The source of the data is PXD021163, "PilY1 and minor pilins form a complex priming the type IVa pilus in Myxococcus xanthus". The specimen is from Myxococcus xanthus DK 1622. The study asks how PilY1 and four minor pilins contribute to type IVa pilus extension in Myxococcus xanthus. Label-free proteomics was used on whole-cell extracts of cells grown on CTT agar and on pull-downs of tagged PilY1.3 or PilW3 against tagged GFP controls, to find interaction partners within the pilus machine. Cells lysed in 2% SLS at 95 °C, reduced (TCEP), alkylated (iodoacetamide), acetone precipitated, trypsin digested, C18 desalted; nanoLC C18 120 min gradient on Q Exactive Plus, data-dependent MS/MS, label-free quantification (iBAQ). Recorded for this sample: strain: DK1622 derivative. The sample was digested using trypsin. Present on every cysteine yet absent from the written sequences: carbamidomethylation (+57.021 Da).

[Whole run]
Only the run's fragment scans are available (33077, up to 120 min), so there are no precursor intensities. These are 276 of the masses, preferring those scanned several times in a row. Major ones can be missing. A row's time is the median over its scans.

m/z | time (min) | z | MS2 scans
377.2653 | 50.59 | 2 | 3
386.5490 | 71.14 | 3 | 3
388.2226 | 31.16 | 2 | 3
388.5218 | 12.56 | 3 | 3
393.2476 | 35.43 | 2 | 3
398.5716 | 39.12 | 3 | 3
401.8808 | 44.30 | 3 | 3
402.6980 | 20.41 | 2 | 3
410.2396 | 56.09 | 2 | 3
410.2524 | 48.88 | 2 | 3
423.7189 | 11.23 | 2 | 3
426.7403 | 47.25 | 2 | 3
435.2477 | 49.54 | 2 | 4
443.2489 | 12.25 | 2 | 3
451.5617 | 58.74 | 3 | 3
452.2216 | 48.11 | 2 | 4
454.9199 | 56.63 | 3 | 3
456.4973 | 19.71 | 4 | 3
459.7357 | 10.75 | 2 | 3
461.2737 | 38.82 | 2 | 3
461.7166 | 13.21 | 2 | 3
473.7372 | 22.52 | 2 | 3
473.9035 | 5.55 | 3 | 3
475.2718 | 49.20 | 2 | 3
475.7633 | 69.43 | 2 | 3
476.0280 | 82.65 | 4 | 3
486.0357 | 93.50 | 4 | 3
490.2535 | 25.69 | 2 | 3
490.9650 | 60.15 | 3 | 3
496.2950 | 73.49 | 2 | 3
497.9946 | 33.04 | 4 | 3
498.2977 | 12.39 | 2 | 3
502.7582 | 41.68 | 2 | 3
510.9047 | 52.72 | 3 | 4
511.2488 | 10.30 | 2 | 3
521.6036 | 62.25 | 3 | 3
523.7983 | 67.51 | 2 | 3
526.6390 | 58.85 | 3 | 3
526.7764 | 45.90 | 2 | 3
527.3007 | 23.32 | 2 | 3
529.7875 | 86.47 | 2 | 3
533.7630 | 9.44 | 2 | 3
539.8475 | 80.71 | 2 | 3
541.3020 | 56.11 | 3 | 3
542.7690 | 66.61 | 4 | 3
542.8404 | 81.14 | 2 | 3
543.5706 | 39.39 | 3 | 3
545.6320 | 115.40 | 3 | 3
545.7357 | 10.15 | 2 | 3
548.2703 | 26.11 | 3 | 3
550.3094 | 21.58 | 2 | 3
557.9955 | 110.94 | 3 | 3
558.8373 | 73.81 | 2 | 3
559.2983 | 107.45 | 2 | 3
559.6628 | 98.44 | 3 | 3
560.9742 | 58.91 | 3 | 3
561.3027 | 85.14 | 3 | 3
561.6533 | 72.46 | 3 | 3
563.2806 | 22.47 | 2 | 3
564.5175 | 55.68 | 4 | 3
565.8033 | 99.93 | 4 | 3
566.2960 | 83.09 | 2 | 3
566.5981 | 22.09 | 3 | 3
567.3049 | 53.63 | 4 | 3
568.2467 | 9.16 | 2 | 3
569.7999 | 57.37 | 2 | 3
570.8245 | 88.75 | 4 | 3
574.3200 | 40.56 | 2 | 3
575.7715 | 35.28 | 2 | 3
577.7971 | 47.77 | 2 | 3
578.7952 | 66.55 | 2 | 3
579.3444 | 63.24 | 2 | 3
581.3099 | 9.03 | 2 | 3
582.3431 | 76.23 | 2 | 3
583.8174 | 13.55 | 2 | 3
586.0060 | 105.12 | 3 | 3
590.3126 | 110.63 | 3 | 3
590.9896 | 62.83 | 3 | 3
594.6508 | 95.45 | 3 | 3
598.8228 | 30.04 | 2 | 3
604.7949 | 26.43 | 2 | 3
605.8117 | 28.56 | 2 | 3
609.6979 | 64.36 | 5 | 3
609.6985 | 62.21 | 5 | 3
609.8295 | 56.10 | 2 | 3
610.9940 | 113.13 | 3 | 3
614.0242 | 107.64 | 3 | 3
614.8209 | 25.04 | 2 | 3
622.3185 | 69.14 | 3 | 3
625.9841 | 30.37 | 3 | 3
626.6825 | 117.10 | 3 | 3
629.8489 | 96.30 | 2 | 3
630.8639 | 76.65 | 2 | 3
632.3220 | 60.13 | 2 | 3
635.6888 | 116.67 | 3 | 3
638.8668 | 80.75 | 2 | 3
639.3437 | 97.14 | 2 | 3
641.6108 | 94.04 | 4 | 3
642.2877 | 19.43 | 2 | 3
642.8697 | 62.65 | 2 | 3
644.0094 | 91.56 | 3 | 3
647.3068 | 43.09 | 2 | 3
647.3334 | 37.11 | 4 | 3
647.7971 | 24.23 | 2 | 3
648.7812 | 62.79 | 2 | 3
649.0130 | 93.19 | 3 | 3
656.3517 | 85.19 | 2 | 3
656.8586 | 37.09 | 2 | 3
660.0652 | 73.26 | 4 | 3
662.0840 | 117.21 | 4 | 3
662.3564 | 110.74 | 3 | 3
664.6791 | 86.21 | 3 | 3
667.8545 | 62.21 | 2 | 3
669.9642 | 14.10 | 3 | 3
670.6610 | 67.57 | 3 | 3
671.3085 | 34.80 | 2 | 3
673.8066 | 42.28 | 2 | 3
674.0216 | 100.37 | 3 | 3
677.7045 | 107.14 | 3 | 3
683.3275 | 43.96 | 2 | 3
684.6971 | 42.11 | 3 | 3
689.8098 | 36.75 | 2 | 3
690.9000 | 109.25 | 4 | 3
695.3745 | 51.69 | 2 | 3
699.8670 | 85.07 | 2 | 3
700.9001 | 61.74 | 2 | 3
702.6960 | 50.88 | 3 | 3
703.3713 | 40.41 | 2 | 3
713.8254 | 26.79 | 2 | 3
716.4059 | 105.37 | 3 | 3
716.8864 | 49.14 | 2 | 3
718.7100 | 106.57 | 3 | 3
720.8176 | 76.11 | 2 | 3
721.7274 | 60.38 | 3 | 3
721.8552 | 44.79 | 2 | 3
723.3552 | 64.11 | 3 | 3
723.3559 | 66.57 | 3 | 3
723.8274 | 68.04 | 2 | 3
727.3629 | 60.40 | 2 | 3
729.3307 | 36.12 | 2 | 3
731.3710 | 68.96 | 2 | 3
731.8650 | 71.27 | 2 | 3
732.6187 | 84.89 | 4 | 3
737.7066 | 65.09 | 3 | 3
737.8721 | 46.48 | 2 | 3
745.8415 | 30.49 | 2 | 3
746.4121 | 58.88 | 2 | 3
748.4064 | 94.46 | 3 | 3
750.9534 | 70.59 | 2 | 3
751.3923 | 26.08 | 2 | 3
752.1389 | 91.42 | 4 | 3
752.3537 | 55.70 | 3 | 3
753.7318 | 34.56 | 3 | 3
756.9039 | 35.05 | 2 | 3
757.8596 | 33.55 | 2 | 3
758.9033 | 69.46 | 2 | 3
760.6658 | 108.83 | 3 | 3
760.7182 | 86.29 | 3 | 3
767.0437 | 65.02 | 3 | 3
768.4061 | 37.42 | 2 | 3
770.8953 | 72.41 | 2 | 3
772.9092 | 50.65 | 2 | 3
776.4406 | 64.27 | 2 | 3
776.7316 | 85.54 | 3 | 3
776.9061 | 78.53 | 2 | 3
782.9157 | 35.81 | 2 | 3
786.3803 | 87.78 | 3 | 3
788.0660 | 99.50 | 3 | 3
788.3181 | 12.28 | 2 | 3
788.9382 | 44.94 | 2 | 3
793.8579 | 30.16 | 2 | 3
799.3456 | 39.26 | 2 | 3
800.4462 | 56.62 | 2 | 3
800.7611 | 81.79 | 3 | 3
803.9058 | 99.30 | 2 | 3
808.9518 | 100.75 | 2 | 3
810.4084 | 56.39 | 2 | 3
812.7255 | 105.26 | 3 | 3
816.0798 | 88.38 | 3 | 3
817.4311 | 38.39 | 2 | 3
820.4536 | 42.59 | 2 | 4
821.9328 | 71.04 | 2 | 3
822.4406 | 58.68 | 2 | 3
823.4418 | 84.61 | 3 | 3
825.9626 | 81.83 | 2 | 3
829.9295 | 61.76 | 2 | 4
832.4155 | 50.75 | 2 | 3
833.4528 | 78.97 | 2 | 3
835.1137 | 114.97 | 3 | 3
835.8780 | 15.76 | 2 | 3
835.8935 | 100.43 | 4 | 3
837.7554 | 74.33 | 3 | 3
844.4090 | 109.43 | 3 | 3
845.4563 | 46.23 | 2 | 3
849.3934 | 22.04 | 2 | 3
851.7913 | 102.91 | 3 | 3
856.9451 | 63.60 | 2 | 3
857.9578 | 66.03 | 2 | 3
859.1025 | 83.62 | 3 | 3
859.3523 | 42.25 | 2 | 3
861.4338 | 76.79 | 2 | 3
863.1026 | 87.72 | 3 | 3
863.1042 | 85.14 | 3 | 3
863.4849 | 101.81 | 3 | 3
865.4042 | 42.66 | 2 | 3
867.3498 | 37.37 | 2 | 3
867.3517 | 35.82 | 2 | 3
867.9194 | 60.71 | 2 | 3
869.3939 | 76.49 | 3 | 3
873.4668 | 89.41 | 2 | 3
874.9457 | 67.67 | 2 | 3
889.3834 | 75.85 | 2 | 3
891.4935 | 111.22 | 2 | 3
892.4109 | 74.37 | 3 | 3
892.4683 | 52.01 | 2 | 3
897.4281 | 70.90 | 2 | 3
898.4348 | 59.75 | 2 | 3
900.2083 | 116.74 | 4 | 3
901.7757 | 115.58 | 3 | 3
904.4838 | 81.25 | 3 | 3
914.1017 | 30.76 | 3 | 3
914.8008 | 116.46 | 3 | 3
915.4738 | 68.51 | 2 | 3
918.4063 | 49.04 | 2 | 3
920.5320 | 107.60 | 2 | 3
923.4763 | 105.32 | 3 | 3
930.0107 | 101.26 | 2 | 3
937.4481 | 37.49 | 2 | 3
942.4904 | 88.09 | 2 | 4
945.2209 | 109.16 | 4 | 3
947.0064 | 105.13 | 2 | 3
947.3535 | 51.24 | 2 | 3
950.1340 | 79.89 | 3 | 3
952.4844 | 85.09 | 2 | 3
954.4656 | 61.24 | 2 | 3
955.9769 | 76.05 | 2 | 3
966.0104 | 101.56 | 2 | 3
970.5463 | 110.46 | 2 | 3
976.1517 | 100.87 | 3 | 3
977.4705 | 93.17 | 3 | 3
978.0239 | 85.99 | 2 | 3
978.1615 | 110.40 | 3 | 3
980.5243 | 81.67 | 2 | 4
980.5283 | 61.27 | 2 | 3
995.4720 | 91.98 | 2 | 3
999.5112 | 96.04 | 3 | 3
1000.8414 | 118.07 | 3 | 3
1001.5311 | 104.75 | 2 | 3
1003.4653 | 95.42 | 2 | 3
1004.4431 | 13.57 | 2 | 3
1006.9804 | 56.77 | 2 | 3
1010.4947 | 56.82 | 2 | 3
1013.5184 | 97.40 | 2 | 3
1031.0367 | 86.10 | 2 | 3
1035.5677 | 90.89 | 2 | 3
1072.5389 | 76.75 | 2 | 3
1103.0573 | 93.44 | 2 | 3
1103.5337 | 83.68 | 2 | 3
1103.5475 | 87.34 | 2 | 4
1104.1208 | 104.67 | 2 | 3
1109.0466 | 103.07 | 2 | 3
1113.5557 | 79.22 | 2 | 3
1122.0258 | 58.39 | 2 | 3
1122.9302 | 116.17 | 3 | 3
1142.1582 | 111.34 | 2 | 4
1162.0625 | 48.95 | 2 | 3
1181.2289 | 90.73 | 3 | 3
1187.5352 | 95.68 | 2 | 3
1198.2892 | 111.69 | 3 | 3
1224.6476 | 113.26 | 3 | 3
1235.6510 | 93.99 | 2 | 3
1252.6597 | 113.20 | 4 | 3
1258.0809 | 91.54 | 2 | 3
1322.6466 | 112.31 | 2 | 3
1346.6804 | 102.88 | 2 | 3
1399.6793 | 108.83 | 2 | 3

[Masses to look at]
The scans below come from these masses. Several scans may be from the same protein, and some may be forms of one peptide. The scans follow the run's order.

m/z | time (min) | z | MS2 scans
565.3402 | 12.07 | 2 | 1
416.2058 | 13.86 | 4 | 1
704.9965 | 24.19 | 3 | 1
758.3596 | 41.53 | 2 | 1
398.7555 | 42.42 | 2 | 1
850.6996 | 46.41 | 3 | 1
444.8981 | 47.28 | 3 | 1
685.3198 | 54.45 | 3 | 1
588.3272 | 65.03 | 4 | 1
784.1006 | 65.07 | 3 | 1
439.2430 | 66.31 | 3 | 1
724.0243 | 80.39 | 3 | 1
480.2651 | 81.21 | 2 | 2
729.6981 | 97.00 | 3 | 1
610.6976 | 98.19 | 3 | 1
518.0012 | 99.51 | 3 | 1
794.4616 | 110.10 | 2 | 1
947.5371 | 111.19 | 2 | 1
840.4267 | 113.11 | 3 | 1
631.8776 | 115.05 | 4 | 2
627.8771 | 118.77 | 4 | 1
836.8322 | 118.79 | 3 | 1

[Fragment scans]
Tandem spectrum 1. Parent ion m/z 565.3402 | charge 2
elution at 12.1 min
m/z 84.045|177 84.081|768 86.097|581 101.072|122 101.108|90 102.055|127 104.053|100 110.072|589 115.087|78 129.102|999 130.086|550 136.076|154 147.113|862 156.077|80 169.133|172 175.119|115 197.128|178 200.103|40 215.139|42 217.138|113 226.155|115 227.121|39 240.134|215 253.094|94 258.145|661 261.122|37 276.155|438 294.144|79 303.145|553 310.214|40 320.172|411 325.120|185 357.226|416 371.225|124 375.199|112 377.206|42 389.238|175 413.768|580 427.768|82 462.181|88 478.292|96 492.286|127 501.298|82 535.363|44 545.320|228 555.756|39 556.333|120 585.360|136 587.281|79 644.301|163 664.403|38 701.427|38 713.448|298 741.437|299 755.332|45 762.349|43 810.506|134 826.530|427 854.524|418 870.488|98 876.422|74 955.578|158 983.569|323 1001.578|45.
Interpretation: YRPKPVIEK
Certainty: 99%
Peaks accounted for:
* 84.05 = imm(E-H2O)
* 84.08 = imm(K-NH3)
* 86.10 = imm(L/I)
* 101.11 = imm(K)
* 102.06 = imm(E)
* 129.10 = y1-H2O
* 130.09 = y1-NH3
* 136.08 = imm(Y)
* 147.11 = y1
* 169.13 = int. PV-CO
* 197.13 = int. PV
* 226.16 = int. PK
* 258.15 = y2-H2O
* 276.16 = y2
* 303.15 = b2-NH3
* 310.21 = int. PVI
* 320.17 = b2
* 357.23 = y6++
* 371.23 = b6++
* 389.24 = y3
* 427.77 = b7++
* 492.29 = b8++
* 535.36 = int. PKPVI
* 545.32 = b4
* 556.33 = precursor-H2O++
* 585.36 = y5
* 664.40 = int. PKPVIE
* 713.45 = y6
* 741.44 = b6
* 810.51 = y7
* 826.53 = a7
* 854.52 = b7
* 955.58 = a8
* 983.57 = b8

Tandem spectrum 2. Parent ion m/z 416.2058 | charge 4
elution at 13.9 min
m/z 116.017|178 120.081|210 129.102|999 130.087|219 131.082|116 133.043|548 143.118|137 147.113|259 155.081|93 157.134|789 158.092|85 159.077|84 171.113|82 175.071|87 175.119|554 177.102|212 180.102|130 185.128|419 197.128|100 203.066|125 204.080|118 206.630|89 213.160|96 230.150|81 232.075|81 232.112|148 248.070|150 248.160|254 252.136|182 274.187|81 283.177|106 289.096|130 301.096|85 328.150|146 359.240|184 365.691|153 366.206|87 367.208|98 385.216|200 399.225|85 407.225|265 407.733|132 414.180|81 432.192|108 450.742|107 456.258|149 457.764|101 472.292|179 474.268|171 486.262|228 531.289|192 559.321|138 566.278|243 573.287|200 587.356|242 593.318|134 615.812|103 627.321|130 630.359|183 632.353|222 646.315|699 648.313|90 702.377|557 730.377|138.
Interpretation: IASCVCAGLHHAHTK
Certainty: 99%
Peaks accounted for:
* 129.10 = y1-H2O
* 130.09 = y1-NH3
* 133.04 = imm(C(cam))
* 147.11 = y1
* 157.13 = a2
* 185.13 = b2
* 230.15 = y2-H2O
* 248.16 = y2
* 289.10 = int. CAG
* 365.69 = y6++
* 367.21 = y3-H2O
* 385.22 = y3
* 414.18 = b4-H2O
* 432.19 = b4
* 450.74 = y8++
* 456.26 = y4
* 486.26 = y9++
* 566.28 = y10++
* 593.32 = y5
* 615.81 = y11++
* 730.38 = y6

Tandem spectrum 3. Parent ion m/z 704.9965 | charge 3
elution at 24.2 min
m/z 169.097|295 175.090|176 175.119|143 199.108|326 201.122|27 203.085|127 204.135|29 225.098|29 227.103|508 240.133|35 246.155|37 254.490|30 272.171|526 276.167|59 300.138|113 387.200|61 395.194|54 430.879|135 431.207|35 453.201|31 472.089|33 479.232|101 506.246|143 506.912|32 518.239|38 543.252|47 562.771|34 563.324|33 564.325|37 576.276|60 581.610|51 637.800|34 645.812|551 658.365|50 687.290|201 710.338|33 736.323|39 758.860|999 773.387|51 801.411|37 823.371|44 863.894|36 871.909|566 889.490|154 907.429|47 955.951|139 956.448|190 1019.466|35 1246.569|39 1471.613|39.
Interpretation: AMPAPEPEPPAHDDRTEPR
Certainty: 99%
Peaks accounted for:
* 169.10 = int. PA
* 175.09 = a2
* 175.12 = y1
* 199.11 = int. PE-CO
* 203.09 = b2
* 227.10 = int. PE
* 272.17 = y2
* 300.14 = b3
* 387.20 = y6++
* 395.19 = int. PAPE
* 453.20 = int. PEPE
* 518.24 = int. PPAHD
* 645.81 = y11++
* 658.37 = y5
* 710.34 = y12++
* 758.86 = y13++
* 773.39 = y6
* 823.37 = b8
* 871.91 = y15++
* 907.43 = y16++
* 955.95 = y17++
* 956.45 = y17++ isotope

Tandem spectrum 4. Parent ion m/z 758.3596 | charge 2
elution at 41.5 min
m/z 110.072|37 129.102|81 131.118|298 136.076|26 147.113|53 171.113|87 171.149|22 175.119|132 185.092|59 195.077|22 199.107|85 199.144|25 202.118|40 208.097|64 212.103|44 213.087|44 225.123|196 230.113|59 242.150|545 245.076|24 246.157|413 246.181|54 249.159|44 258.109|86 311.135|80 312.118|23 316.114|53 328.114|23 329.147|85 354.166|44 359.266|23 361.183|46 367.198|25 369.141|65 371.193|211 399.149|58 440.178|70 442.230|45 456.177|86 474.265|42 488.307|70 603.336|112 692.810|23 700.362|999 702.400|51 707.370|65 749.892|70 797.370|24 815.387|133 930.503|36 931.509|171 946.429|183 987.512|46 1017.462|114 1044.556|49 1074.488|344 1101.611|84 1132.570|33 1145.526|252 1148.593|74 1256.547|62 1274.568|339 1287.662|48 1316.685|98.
Interpretation: LQEAGAMDPELDAR
Certainty: 99%
Peaks accounted for:
* 175.12 = y1
* 185.09 = int. DP-CO
* 213.09 = int. DP
* 225.12 = b2-NH3
* 230.11 = int. QE-CO
* 242.15 = b2
* 246.16 = y2
* 258.11 = int. QE
* 311.14 = int. QEA-H2O
* 329.15 = int. QEA
* 354.17 = b3-NH3
* 361.18 = y3
* 371.19 = b3
* 442.23 = b4
* 474.27 = y4
* 692.81 = y13-H2O++
* 700.36 = y6
* 815.39 = y7
* 946.43 = y8
* 1017.46 = y9
* 1074.49 = y10
* 1145.53 = y11
* 1256.55 = y12-H2O
* 1274.57 = y12

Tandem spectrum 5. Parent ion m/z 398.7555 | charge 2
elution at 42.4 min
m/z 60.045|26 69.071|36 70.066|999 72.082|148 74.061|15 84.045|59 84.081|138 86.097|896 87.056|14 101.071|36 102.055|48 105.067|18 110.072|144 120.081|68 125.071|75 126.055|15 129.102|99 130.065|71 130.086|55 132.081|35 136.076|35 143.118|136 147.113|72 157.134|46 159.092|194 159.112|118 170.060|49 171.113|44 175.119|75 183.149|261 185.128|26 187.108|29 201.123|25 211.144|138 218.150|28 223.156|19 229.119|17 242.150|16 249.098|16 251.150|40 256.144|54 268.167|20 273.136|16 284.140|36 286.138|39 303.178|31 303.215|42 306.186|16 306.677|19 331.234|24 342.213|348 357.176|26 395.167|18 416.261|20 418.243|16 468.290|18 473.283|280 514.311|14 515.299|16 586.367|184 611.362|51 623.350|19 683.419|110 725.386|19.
Interpretation: IPLGLGAR
Certainty: 99%
Peaks accounted for:
* 70.07 = imm(P)
* 86.10 = imm(L/I)
* 143.12 = int. LG-CO
* 171.11 = int. LG
* 175.12 = y1
* 183.15 = a2
* 211.14 = b2
* 242.15 = int. LGA
* 268.17 = int. PLG
* 303.18 = y3
* 342.21 = y7++
* 416.26 = y4
* 473.28 = y5
* 586.37 = y6
* 683.42 = y7

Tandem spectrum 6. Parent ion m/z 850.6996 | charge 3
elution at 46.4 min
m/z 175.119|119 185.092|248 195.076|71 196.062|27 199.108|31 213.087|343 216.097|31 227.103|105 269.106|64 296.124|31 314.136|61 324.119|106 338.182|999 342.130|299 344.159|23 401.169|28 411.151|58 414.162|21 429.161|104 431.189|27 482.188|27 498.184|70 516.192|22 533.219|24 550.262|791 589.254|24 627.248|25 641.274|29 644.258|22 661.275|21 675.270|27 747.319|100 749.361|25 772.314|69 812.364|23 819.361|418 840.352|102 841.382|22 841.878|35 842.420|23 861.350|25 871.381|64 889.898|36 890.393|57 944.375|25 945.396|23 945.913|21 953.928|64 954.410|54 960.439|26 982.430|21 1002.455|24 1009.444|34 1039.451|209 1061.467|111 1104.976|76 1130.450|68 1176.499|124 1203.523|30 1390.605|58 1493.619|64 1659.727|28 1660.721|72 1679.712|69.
Interpretation: DPESSQQVWSTEHGYPGDPDYR
Certainty: 99%
Peaks accounted for:
* 175.12 = y1
* 185.09 = a2
* 195.08 = b2-H2O
* 199.11 = int. PE-CO
* 213.09 = b2
* 216.10 = int. SQ
* 227.10 = int. PE
* 314.14 = a3
* 324.12 = b3-H2O
* 338.18 = y2
* 342.13 = b3
* 344.16 = int. SQQ
* 401.17 = a4
* 411.15 = b4-H2O
* 429.16 = b4
* 431.19 = int. SSQQ
* 482.19 = int. PGDPD
* 498.18 = b5-H2O
* 516.19 = b5
* 550.26 = y4
* 644.26 = b6
* 747.32 = y13++
* 772.31 = b7
* 819.36 = y7
* 840.35 = y14++
* 871.38 = b8
* 889.90 = y15++
* 890.39 = y15++ isotope
* 945.40 = y16-NH3++
* 953.93 = y16++
* 982.43 = y8
* 1009.44 = y17-NH3++
* 1039.45 = y9
* 1061.47 = y18++
* 1104.98 = y19++
* 1176.50 = y10
* 1493.62 = y13
* 1679.71 = y14

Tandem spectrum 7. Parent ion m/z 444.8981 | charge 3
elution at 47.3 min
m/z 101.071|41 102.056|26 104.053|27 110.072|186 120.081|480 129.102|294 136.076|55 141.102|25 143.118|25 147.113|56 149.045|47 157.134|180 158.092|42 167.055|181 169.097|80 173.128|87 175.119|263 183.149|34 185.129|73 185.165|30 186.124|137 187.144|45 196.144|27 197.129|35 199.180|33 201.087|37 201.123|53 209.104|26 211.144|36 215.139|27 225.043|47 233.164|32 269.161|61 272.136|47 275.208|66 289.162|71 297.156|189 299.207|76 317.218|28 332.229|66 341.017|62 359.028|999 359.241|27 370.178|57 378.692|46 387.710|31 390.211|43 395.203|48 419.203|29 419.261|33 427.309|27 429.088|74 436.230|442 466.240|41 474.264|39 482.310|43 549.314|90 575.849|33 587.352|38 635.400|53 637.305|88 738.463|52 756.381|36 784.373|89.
Interpretation: ASVHAGNFLFNR
Certainty: 99%
Peaks accounted for:
* 110.07 = imm(H)
* 120.08 = imm(F)
* 158.09 = y1-NH3
* 175.12 = y1
* 272.14 = y2-NH3
* 289.16 = y2
* 395.20 = b4
* 419.20 = y3-NH3
* 436.23 = y3
* 466.24 = b5
* 549.31 = y4
* 637.31 = b7
* 756.38 = a8
* 784.37 = b8

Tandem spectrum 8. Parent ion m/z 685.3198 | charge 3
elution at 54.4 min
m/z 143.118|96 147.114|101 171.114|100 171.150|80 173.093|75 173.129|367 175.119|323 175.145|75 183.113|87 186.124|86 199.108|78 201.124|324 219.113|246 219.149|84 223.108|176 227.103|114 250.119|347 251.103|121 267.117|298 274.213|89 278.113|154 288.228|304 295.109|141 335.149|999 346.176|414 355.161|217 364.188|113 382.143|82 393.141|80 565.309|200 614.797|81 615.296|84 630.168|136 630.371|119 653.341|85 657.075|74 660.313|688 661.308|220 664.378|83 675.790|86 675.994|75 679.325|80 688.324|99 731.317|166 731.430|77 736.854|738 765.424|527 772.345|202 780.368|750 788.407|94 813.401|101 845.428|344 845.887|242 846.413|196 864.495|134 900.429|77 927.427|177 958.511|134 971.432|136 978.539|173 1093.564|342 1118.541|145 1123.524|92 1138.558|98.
Interpretation: LSYMSPEQCLGKPLDCR
Certainty: 99%
Peaks accounted for:
* 143.12 = int. LG-CO
* 171.11 = int. LG
* 173.13 = a2
* 175.12 = y1
* 183.11 = b2-H2O
* 186.12 = int. GK
* 199.11 = int. PE-CO
* 201.12 = b2
* 223.11 = int. SY-CO
* 227.10 = int. PE
* 251.10 = int. SY
* 267.12 = int. YM-CO
* 295.11 = int. YM
* 335.15 = y2
* 346.18 = b3-H2O
* 355.16 = int. PEQ
* 364.19 = b3
* 382.14 = int. SYM
* 614.80 = y10-H2O++
* 615.30 = y10-NH3++
* 660.31 = y5
* 661.31 = b6-H2O
* 688.32 = y11++
* 736.85 = y12++
* 780.37 = y13++
* 788.41 = y6
* 845.43 = y7
* 845.89 = y14++
* 927.43 = y15++
* 958.51 = y8
* 1118.54 = y9

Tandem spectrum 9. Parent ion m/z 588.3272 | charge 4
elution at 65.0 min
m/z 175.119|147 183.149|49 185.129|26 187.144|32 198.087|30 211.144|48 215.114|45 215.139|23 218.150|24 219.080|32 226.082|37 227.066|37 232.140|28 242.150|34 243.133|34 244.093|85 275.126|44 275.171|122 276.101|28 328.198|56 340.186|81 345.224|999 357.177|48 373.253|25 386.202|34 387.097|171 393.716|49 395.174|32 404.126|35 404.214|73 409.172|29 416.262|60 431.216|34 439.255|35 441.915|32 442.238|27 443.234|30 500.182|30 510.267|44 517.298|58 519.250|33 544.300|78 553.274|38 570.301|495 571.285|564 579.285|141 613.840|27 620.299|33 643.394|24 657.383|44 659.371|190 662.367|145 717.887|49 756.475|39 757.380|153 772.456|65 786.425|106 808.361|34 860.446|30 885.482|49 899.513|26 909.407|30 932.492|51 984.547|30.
Interpretation: HHGVLLELQPLEVKPDGDVVR
Certainty: 99%
Peaks accounted for:
* 175.12 = y1
* 275.13 = b2
* 373.25 = y3
* 393.72 = b7++
* 431.22 = b4
* 441.92 = y12+++
* 544.30 = b5
* 613.84 = y11++
* 657.38 = b6
* 662.37 = y12++
* 717.89 = y13-NH3++
* 757.38 = y7
* 786.43 = b7
* 885.48 = y8
* 899.51 = b8
* 984.55 = y9

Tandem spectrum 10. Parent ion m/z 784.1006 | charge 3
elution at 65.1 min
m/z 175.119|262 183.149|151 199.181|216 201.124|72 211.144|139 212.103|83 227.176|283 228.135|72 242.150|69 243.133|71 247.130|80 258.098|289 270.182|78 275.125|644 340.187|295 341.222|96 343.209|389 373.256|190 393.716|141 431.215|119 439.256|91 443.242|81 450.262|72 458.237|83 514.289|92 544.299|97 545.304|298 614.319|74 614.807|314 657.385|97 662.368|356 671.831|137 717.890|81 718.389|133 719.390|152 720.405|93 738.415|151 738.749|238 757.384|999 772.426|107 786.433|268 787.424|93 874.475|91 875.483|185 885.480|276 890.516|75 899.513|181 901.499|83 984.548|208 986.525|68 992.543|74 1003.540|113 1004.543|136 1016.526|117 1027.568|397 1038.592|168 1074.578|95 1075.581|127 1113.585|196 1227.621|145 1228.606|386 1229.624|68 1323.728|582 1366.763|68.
The same neutral mass as scan 9, in a different charge state and at about the same time. The peaks in common include that scan's b7++, b8, y1, y3, y7, y8, y9 and y12++.
Interpretation: HHGVLLELQPLEVKPDGDVVR
Certainty: 99%
Peaks accounted for:
* 175.12 = y1
* 183.15 = int. PL-CO
* 199.18 = int. LL-CO
* 211.14 = int. PL
* 227.18 = int. LL
* 242.15 = int. LQ
* 243.13 = int. LE
* 247.13 = a2
* 270.18 = int. GVL
* 275.13 = b2
* 340.19 = int. PLE
* 373.26 = y3
* 393.72 = b7++
* 431.22 = b4
* 439.26 = int. PLEV
* 443.24 = y8++
* 450.26 = b8++
* 514.29 = b9++
* 544.30 = b5
* 545.30 = y5
* 657.39 = b6
* 662.37 = y12++
* 717.89 = y13-NH3++
* 738.42 = y20+++
* 738.75 = y20+++ isotope
* 757.38 = y7
* 786.43 = b7
* 885.48 = y8
* 899.51 = b8
* 984.55 = y9
* 1027.57 = b9
* 1038.59 = y19++
* 1113.59 = y10
* 1323.73 = y12
Probably mixed in: ADFGTAQGVFIDPAR (2+, m/z 782.89): y3 343.21, y4 458.24, y6 718.39, y8 874.48

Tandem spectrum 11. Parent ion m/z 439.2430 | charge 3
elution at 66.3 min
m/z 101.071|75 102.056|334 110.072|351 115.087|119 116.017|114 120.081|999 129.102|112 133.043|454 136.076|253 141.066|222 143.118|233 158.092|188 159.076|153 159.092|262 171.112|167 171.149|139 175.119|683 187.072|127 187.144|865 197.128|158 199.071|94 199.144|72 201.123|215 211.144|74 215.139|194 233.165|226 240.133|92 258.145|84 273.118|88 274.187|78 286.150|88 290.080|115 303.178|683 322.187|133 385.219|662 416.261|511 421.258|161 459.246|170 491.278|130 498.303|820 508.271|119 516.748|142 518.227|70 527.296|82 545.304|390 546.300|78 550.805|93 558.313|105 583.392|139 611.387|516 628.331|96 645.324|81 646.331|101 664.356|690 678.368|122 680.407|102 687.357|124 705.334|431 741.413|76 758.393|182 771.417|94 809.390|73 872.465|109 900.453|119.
Interpretation: RLDLLCELGAR
Certainty: 99%
Peaks accounted for:
* 102.06 = imm(E)
* 133.04 = imm(C(cam))
* 158.09 = y1-NH3
* 175.12 = y1
* 286.15 = y3-NH3
* 303.18 = y3
* 385.22 = b3
* 416.26 = y4
* 498.30 = b4
* 527.30 = y5-H2O
* 545.30 = y5
* 583.39 = a5
* 611.39 = b5
* 705.33 = y6
* 771.42 = b6
* 872.47 = a7
* 900.45 = b7

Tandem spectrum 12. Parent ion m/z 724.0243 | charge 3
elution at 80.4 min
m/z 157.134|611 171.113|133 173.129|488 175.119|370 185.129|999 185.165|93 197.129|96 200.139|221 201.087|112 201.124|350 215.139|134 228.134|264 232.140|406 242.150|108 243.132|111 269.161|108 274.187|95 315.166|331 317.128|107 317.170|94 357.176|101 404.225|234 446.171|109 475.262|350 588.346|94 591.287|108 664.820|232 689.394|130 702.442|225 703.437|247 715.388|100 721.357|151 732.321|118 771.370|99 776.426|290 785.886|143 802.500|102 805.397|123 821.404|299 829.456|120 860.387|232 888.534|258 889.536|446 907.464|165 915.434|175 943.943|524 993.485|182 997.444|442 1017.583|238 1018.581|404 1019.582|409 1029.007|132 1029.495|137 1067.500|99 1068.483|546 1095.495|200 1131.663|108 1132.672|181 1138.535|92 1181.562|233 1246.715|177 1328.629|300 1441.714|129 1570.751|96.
Interpretation: IAVGGMAEIFLAHQQQEDGR
Certainty: 90%
Peaks accounted for:
* 157.13 = a2
* 171.11 = int. AV
* 175.12 = y1
* 185.13 = b2
* 201.09 = int. AE
* 215.14 = int. EI-CO
* 228.13 = int. AVG
* 232.14 = y2
* 243.13 = int. EI
* 317.13 = int. GGMA
* 591.29 = y10++
* 664.82 = y11++
* 721.36 = y12++
* 732.32 = y6
* 785.89 = y13++
* 821.40 = y14++
* 860.39 = y7
* 915.43 = y16++
* 943.94 = y17++
* 993.49 = y18++
* 997.44 = y8
* 1029.01 = y19++
* 1068.48 = y9
* 1181.56 = y10
* 1328.63 = y11
* 1441.71 = y12
* 1570.75 = y13
Probably mixed in: IQDTTAASLEACMSTIAGTAR (3+, m/z 723.35): b2 242.15, b3 357.18, y4 404.23, y5 475.26, y6 588.35, y7 689.39, y8 776.43, y9 907.46, y10 1067.50, y11 1138.54

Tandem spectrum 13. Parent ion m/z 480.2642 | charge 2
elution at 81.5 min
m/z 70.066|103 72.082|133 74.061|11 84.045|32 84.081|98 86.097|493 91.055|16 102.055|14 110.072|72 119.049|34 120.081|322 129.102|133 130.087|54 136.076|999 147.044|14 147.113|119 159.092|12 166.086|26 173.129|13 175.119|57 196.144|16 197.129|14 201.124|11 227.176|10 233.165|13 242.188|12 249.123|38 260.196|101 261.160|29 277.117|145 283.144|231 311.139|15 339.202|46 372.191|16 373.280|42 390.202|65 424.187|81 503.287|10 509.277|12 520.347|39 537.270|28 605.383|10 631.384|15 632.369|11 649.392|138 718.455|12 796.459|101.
Interpretation: YFEFLLK
Certainty: 99%
Peaks accounted for:
* 84.05 = imm(E-H2O)
* 84.08 = imm(K-NH3)
* 86.10 = imm(L/I)
* 102.06 = imm(E)
* 120.08 = imm(F)
* 129.10 = y1-H2O
* 130.09 = y1-NH3
* 136.08 = imm(Y)
* 147.11 = y1
* 227.18 = int. LL
* 233.17 = int. FL-CO
* 242.19 = y2-H2O
* 249.12 = int. FE-CO
* 260.20 = y2
* 261.16 = int. FL
* 277.12 = int. FE
* 283.14 = a2
* 311.14 = b2
* 372.19 = int. EFL-H2O
* 373.28 = y3
* 390.20 = int. EFL
* 424.19 = int. FEF
* 503.29 = int. EFLL
* 520.35 = y4
* 537.27 = int. FEFL
* 631.38 = y5-H2O
* 632.37 = y5-NH3
* 649.39 = y5
* 796.46 = y6

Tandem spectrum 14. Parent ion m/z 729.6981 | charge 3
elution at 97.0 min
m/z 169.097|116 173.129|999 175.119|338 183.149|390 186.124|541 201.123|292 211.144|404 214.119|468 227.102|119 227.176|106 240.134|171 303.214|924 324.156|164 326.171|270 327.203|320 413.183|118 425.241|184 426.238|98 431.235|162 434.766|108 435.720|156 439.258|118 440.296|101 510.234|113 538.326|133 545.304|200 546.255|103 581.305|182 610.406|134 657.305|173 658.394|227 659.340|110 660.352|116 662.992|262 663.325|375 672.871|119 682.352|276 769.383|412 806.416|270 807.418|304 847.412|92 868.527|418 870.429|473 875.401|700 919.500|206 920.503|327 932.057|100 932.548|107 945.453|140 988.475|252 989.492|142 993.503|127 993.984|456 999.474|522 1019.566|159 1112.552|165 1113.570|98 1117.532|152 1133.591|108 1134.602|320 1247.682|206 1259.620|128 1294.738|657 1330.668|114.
Interpretation: TVPPEWFAFIETSTYDKR
Certainty: 99%
Peaks accounted for:
* 173.13 = a2
* 175.12 = y1
* 201.12 = b2
* 303.21 = y2
* 324.16 = int. PPE
* 413.18 = int. PEW
* 435.72 = y7++
* 510.23 = int. PPEW
* 581.31 = y4
* 657.31 = int. PPEWF
* 662.99 = y16+++
* 663.33 = y16+++ isotope
* 682.35 = y5
* 769.38 = y6
* 870.43 = y7
* 945.45 = y15++
* 993.98 = y16++
* 999.47 = y8
* 1112.55 = y9
* 1259.62 = y10
* 1330.67 = y11
Probably mixed in: NVILVVEKPSELPLIAEVAR (3+, m/z 730.44): b2 214.12, b3 327.20, y5 545.30, y8 868.53, y12 1294.74

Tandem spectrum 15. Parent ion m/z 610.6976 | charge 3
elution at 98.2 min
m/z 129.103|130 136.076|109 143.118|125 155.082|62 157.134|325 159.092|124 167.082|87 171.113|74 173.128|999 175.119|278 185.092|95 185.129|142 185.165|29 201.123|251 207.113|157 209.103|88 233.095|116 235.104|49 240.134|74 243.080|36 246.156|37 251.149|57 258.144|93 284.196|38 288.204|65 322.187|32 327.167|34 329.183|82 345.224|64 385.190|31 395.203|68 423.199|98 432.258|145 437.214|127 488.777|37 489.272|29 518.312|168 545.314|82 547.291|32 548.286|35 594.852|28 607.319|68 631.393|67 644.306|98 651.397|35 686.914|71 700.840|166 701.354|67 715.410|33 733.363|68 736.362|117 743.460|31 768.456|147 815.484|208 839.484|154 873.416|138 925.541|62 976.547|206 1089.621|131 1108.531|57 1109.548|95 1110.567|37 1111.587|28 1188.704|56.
Interpretation: SLGSLALVLHAHLPFVR
Certainty: 99%
Peaks accounted for:
* 143.12 = int. LG-CO
* 157.13 = int. LA-CO
* 171.11 = int. LG
* 173.13 = a2
* 175.12 = y1
* 185.13 = int. LA
* 201.12 = b2
* 209.10 = int. HA
* 240.13 = b3-H2O
* 251.15 = int. LH
* 258.14 = b3
* 284.20 = int. ALV
* 322.19 = int. LHA
* 327.17 = b4-H2O
* 329.18 = int. GSLA
* 488.78 = y8++
* 518.31 = y4
* 545.31 = y9++
* 594.85 = y10++
* 631.39 = y5
* 651.40 = y11++
* 686.91 = y12++
* 743.46 = y13++
* 768.46 = y6
* 815.48 = y15++
* 839.48 = y7
* 976.55 = y8
* 1089.62 = y9
* 1188.70 = y10

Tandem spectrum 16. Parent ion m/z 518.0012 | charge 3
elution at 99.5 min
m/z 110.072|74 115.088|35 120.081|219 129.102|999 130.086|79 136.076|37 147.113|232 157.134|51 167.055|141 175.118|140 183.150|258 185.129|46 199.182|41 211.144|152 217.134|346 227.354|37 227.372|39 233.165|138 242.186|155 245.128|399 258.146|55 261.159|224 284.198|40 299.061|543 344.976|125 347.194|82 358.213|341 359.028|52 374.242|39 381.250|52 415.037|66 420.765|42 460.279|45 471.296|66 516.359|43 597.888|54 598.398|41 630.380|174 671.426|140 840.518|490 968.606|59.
Interpretation: LPFLLKPLGLIAEK
Certainty: 99%
Peaks accounted for:
* 120.08 = imm(F)
* 129.10 = y1-H2O
* 130.09 = y1-NH3
* 147.11 = y1
* 183.15 = a2
* 211.14 = b2
* 258.15 = y2-H2O
* 284.20 = int. LGL
* 347.19 = y3
* 358.21 = b3
* 374.24 = int. FLL
* 381.25 = int. PLGL
* 420.77 = y8++
* 460.28 = y4
* 471.30 = b4
* 597.89 = y11++
* 630.38 = y6
* 671.43 = y12++
* 840.52 = y8
* 968.61 = y9

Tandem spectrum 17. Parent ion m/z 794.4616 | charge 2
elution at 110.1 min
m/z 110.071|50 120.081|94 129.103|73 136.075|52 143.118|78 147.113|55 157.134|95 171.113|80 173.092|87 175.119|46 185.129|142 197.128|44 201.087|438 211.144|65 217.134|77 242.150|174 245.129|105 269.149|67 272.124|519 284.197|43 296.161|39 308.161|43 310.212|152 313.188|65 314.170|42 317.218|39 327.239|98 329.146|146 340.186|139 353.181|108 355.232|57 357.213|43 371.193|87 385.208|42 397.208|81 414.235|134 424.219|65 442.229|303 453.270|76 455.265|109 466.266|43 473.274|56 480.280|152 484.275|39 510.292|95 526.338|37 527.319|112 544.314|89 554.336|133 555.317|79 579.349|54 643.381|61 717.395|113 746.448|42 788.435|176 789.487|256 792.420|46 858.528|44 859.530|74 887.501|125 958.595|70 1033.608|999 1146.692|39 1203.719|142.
Interpretation: AEALGIPFPLVYAVK
Certainty: 99%
Peaks accounted for:
* 120.08 = imm(F)
* 129.10 = y1-H2O
* 136.08 = imm(Y)
* 143.12 = int. LG-CO
* 147.11 = y1
* 157.13 = int. AL-CO
* 171.11 = int. LG
* 173.09 = a2
* 185.13 = int. AL
* 201.09 = b2
* 211.14 = int. IP
* 217.13 = int. PF-CO
* 242.15 = int. ALG
* 245.13 = int. PF
* 272.12 = b3
* 284.20 = int. LGI
* 296.16 = int. EAL-H2O
* 310.21 = int. PLV
* 314.17 = int. EAL
* 317.22 = y3
* 355.23 = int. ALGI
* 357.21 = a4
* 371.19 = int. EALG
* 385.21 = b4
* 414.24 = a5
* 424.22 = b5-H2O
* 442.23 = b5
* 455.27 = int. IPFP
* 473.27 = int. PLVY
* 480.28 = y4
* 527.32 = a6
* 544.31 = int. PLVYA
* 554.34 = int. PFPLV
* 555.32 = b6
* 579.35 = y5
* 643.38 = int. PLVYAV
* 717.40 = int. PFPLVY
* 789.49 = y7
* 1033.61 = y9
* 1146.69 = y10
* 1203.72 = y11

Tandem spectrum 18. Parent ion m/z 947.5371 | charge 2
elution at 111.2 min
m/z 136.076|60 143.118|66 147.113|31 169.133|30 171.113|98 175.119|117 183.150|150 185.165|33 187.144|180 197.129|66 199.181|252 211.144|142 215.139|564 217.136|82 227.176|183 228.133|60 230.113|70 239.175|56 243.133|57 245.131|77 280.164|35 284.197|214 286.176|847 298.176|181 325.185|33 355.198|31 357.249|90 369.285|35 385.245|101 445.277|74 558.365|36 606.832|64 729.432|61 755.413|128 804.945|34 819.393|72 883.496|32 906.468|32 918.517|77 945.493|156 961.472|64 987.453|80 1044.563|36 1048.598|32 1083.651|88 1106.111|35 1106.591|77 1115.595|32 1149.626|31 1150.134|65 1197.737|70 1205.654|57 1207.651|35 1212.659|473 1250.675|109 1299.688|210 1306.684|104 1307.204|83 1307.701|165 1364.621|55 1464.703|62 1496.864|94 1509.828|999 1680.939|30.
Interpretation: TLAVPLSPAVSEALEAVAR
Certainty: 99%
Peaks accounted for:
* 143.12 = int. AV-CO
* 171.11 = int. AV
* 175.12 = y1
* 183.15 = int. PL-CO
* 187.14 = a2
* 197.13 = b2-H2O
* 211.14 = int. PL
* 215.14 = b2
* 243.13 = int. LE
* 280.16 = int. PLS-H2O
* 284.20 = int. LAV
* 286.18 = b3
* 298.18 = int. PLS
* 355.20 = int. SPAV
* 357.25 = a4
* 385.25 = b4
* 606.83 = y12++
* 729.43 = y7
* 755.41 = y15++
* 804.95 = y16++
* 945.49 = y9
* 1044.56 = y10
* 1115.60 = y11
* 1212.66 = y12
* 1299.69 = y13
* 1509.83 = y15

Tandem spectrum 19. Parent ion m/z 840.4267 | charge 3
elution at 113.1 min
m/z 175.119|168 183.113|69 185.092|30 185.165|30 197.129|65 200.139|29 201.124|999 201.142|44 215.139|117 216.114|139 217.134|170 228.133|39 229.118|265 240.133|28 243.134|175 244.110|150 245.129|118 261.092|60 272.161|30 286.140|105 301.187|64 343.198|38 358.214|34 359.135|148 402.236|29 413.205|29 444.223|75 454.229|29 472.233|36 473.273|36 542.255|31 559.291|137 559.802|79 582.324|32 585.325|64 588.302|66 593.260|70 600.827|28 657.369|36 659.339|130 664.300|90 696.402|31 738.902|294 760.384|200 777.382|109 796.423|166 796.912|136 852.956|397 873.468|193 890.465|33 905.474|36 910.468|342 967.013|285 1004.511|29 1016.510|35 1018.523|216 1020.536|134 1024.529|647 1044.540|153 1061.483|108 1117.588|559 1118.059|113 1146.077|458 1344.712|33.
Interpretation: DIGWDLDLDYIRPFIQPTGER
Certainty: 99%
Peaks accounted for:
* 175.12 = y1
* 201.12 = a2
* 216.11 = int. GW-CO
* 217.13 = int. PF-CO
* 229.12 = b2
* 244.11 = int. GW
* 245.13 = int. PF
* 286.14 = b3
* 358.21 = int. PFI
* 359.14 = int. GWD
* 444.22 = y4-H2O
* 542.26 = y5-NH3
* 600.83 = y10++
* 657.37 = y11++
* 738.90 = y12++
* 796.42 = y13++
* 852.96 = y14++
* 910.47 = y15++
* 967.01 = y16++
* 1024.53 = y17++
* 1044.54 = y9
* 1146.08 = y19++
Probably mixed in: IELSAAMETDINLPFLTADATGPK (3+, m/z 840.10): b2 243.13, y3 301.19, y4 402.24, y5 473.27, b6 585.33, y6 588.30, y7 659.34, y8 760.38, y9 873.47, y10 1020.54, b10 1061.48, y11 1117.59, y13 1344.71

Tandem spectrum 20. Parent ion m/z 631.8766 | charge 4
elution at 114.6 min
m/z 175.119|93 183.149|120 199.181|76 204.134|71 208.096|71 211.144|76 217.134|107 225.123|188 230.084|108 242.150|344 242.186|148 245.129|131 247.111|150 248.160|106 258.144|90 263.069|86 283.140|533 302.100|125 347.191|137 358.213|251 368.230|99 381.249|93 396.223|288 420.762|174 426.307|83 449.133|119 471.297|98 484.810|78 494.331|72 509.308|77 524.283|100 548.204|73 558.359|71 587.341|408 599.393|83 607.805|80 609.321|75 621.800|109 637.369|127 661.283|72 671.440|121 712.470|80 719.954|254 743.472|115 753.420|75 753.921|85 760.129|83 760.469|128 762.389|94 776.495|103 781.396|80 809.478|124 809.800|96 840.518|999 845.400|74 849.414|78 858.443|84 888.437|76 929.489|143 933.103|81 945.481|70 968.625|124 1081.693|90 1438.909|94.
Relative to scan 16, this peptide measures about 972.50 Da heavier. The peaks in common include that scan's y3, y8, y8++ and y9.
Interpretation: VM(+15.99)DGEIALKLPFLLKPLGLIAEK
Certainty: 99%
Peaks accounted for:
* 247.11 = b2
* 258.14 = y2-H2O
* 302.10 = int. DGE
* 347.19 = y3
* 358.21 = int. LPF
* 381.25 = int. PLGL
* 420.76 = y8++
* 426.31 = int. IALK
* 449.13 = int. M(+15.99)DGE
* 471.30 = int. LPFL
* 484.81 = y9++
* 494.33 = int. PLGLI
* 548.20 = b5
* 599.39 = int. PFLLK
* 661.28 = b6
* 719.95 = y13++
* 743.47 = y7
* 760.13 = y21+++
* 760.47 = y21+++ isotope
* 776.50 = y14++
* 840.52 = y8
* 845.40 = b8
* 968.63 = y9
* 1081.69 = y10
* 1438.91 = y13

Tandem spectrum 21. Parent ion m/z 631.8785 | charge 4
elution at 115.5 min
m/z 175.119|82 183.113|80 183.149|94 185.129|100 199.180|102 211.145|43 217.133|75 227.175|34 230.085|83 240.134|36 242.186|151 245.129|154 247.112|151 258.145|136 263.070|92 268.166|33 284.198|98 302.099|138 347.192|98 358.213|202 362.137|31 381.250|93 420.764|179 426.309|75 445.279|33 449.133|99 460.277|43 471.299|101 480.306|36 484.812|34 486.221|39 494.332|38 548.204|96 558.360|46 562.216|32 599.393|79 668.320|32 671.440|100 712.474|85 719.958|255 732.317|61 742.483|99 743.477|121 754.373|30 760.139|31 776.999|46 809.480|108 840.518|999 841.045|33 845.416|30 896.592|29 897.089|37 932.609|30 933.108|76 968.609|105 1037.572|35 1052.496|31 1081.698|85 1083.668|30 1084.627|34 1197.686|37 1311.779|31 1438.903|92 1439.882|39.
Same precursor as scan 20. Recurring here: that scan's y8, y8++, y9, y9++, y10, y13, y13++ and y21+++.
Interpretation: VM(+15.99)DGEIALKLPFLLKPLGLIAEK
Certainty: 99%
Peaks accounted for:
* 183.11 = b2-CH4SO
* 183.15 = int. LP-CO
* 185.13 = int. IA
* 199.18 = int. LL-CO
* 211.15 = int. LP
* 217.13 = int. PF-CO
* 227.18 = int. LL
* 242.19 = int. LK
* 245.13 = int. PF
* 247.11 = b2
* 258.15 = y2-H2O
* 263.07 = int. M(+15.99)D
* 268.17 = int. PLG
* 284.20 = int. LGL
* 302.10 = int. DGE
* 347.19 = y3
* 358.21 = int. LPF
* 362.14 = b3
* 381.25 = int. PLGL
* 420.76 = y8++
* 426.31 = int. IALK
* 449.13 = int. M(+15.99)DGE
* 460.28 = y4
* 471.30 = int. LPFL
* 480.31 = y13+++
* 484.81 = y9++
* 494.33 = int. PLGLI
* 548.20 = b5
* 599.39 = int. PFLLK
* 719.96 = y13++
* 732.32 = b7
* 743.48 = y7
* 760.14 = y21+++
* 840.52 = y8
* 845.42 = b8
* 897.09 = y16++
* 932.61 = y17++
* 968.61 = y9
* 1081.70 = y10
* 1438.90 = y13

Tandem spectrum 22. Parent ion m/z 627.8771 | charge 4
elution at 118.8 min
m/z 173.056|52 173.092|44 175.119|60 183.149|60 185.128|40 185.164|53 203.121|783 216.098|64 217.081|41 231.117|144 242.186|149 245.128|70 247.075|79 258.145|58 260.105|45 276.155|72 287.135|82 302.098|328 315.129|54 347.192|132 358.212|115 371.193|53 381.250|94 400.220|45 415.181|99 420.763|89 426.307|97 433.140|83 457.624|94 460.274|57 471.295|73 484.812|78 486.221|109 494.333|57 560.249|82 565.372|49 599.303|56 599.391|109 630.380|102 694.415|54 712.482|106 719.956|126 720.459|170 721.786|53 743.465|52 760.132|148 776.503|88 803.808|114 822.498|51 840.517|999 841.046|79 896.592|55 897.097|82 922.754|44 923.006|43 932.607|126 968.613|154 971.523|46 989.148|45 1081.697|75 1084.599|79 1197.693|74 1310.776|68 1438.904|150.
Compared with scan 20, the neutral mass is about 16.00 Da lighter. The peaks in common include that scan's y8++, y9, y9++, y10, y13, y13++, y14++ and y21+++. Moved by the same mass: scan 20's b2 to 231.12.
Interpretation: VMDGEIALKLPFLLKPLGLIAEK
Certainty: 99%
Peaks accounted for:
* 173.06 = int. DG
* 185.13 = int. IA
* 203.12 = a2
* 231.12 = b2
* 242.19 = int. LK
* 245.13 = int. PF
* 247.08 = int. MD
* 258.15 = y2-H2O
* 276.16 = y2
* 302.10 = int. DGE
* 347.19 = y3
* 358.21 = int. LPF
* 371.19 = int. GEIA
* 381.25 = int. PLGL
* 415.18 = int. DGEI
* 420.76 = y8++
* 426.31 = int. IALK
* 433.14 = int. MDGE
* 460.27 = y4
* 471.30 = int. LPFL
* 484.81 = y9++
* 494.33 = int. PLGLI
* 565.37 = int. PLGLIA
* 599.39 = int. PFLLK
* 630.38 = y6
* 719.96 = y13++
* 720.46 = y13++ isotope
* 721.79 = y20+++
* 743.47 = y7
* 760.13 = y21+++
* 776.50 = y14++
* 803.81 = y22+++
* 840.52 = y8
* 932.61 = y17++
* 968.61 = y9
* 989.15 = y18++
* 1081.70 = y10
* 1438.90 = y13

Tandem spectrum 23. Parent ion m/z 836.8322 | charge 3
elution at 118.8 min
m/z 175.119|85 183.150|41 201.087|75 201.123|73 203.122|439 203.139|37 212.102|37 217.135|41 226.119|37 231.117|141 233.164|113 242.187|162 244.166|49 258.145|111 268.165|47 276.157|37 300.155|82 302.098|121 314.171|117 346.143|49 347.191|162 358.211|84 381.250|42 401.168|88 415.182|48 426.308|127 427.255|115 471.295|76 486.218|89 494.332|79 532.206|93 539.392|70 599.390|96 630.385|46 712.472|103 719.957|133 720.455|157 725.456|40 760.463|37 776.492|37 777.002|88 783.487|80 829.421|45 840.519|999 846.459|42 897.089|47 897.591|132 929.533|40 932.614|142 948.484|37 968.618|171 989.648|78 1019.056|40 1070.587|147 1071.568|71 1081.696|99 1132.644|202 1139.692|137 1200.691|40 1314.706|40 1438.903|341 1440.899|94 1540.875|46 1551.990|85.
Same neutral mass as scan 22, at another charge and at about the same time. Shared peaks include scan 22's y6, y8, y9, y10, y13, y13++, y14++ and y17++.
Interpretation: VMDGEIALKLPFLLKPLGLIAEK
Certainty: 99%
Peaks accounted for:
* 201.09 = int. AE
* 203.12 = a2
* 231.12 = b2
* 242.19 = int. LK
* 258.15 = y2-H2O
* 268.17 = int. PLG
* 276.16 = y2
* 300.16 = int. GEI
* 302.10 = int. DGE
* 314.17 = int. EIA
* 346.14 = b3
* 347.19 = y3
* 358.21 = int. LPF
* 381.25 = int. PLGL
* 415.18 = int. DGEI
* 426.31 = int. IALK
* 427.26 = int. EIAL
* 471.30 = int. LPFL
* 494.33 = int. PLGLI
* 532.21 = b5
* 599.39 = int. PFLLK
* 630.39 = y6
* 719.96 = y13++
* 720.46 = y13++ isotope
* 725.46 = y7-H2O
* 776.49 = y14++
* 829.42 = b8
* 840.52 = y8
* 897.09 = y16++
* 932.61 = y17++
* 968.62 = y9
* 1070.59 = b10
* 1081.70 = y10
* 1139.69 = y21++
* 1314.71 = b12
* 1438.90 = y13
* 1540.88 = b14
* 1551.99 = y14

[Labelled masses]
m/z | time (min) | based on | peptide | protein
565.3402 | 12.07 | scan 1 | YRPKPVIEK | Uncharacterized protein (Q1D9C8)
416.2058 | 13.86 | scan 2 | IASCVCAGLHHAHTK | Serine/threonine protein kinase (Q1D253)
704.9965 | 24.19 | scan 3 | AMPAPEPEPPAHDDRTEPR | Serine/threonine protein kinase (Q1D253)
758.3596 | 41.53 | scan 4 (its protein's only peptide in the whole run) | LQEAGAMDPELDAR | Transcriptional regulator, TetR family (Q1DEJ0) (rests on one peptide)
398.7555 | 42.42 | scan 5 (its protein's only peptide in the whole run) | IPLGLGAR | DAC domain-containing protein (Q1D7H3) (rests on one peptide)
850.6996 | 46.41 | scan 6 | DPESSQQVWSTEHGYPGDPDYR | Glycosyl hydrolase, family 57 (Q1D820)
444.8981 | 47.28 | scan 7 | ASVHAGNFLFNR | Glycosyl hydrolase, family 57 (Q1D820)
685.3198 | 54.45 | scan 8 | LSYMSPEQCLGKPLDCR | Serine/threonine protein kinase (Q1D253)
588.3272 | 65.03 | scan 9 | HHGVLLELQPLEVKPDGDVVR | Uncharacterized protein (Q1D9C8)
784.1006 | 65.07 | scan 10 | HHGVLLELQPLEVKPDGDVVR | Uncharacterized protein (Q1D9C8)
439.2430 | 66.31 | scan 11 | RLDLLCELGAR | Glycosyl hydrolase, family 57 (Q1D820)
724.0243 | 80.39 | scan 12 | IAVGGMAEIFLAHQQQEDGR | Serine/threonine protein kinase (Q1D253)
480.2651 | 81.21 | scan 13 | YFEFLLK | Uncharacterized protein (Q1D9C8)
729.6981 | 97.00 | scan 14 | TVPPEWFAFIETSTYDKR | Uncharacterized protein (Q1D9C8)
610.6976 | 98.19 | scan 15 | SLGSLALVLHAHLPFVR | Glycosyl hydrolase, family 57 (Q1D820)
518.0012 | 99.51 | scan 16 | LPFLLKPLGLIAEK | Uncharacterized protein (Q1D9C8)
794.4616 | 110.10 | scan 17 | AEALGIPFPLVYAVK | Serine/threonine protein kinase (Q1D253)
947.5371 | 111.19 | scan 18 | TLAVPLSPAVSEALEAVAR | Serine/threonine protein kinase (Q1D253)
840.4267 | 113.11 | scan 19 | DIGWDLDLDYIRPFIQPTGER | Glycosyl hydrolase, family 57 (Q1D820)
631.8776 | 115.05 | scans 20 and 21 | VM(+15.99)DGEIALKLPFLLKPLGLIAEK | Uncharacterized protein (Q1D9C8)
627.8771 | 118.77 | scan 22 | VMDGEIALKLPFLLKPLGLIAEK | Uncharacterized protein (Q1D9C8)
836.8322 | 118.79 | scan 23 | VMDGEIALKLPFLLKPLGLIAEK | Uncharacterized protein (Q1D9C8)

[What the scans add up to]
- Scans 1, 9, 10, 13, 14, 16, 20, 21, 22 and 23: 6 peptides of Uncharacterized protein (MXAN_2526, Q1D9C8). These scans cover residues 25-52, 57-65, 70-87 and 125-147 of its 175 residues.
- Scans 2, 3, 8, 12, 17 and 18: 6 peptides of Serine/threonine protein kinase (MXAN_5116, Q1D253). These scans cover residues 22-41, 111-140, 194-210 and 350-387 of its 408 residues.
- Scans 6, 7, 11, 15 and 19: 5 peptides of Glycosyl hydrolase, family 57 (MXAN_2994, Q1D820). These scans cover residues 2-18, 82-92, 243-264, 269-289 and 318-329 of its 529 residues.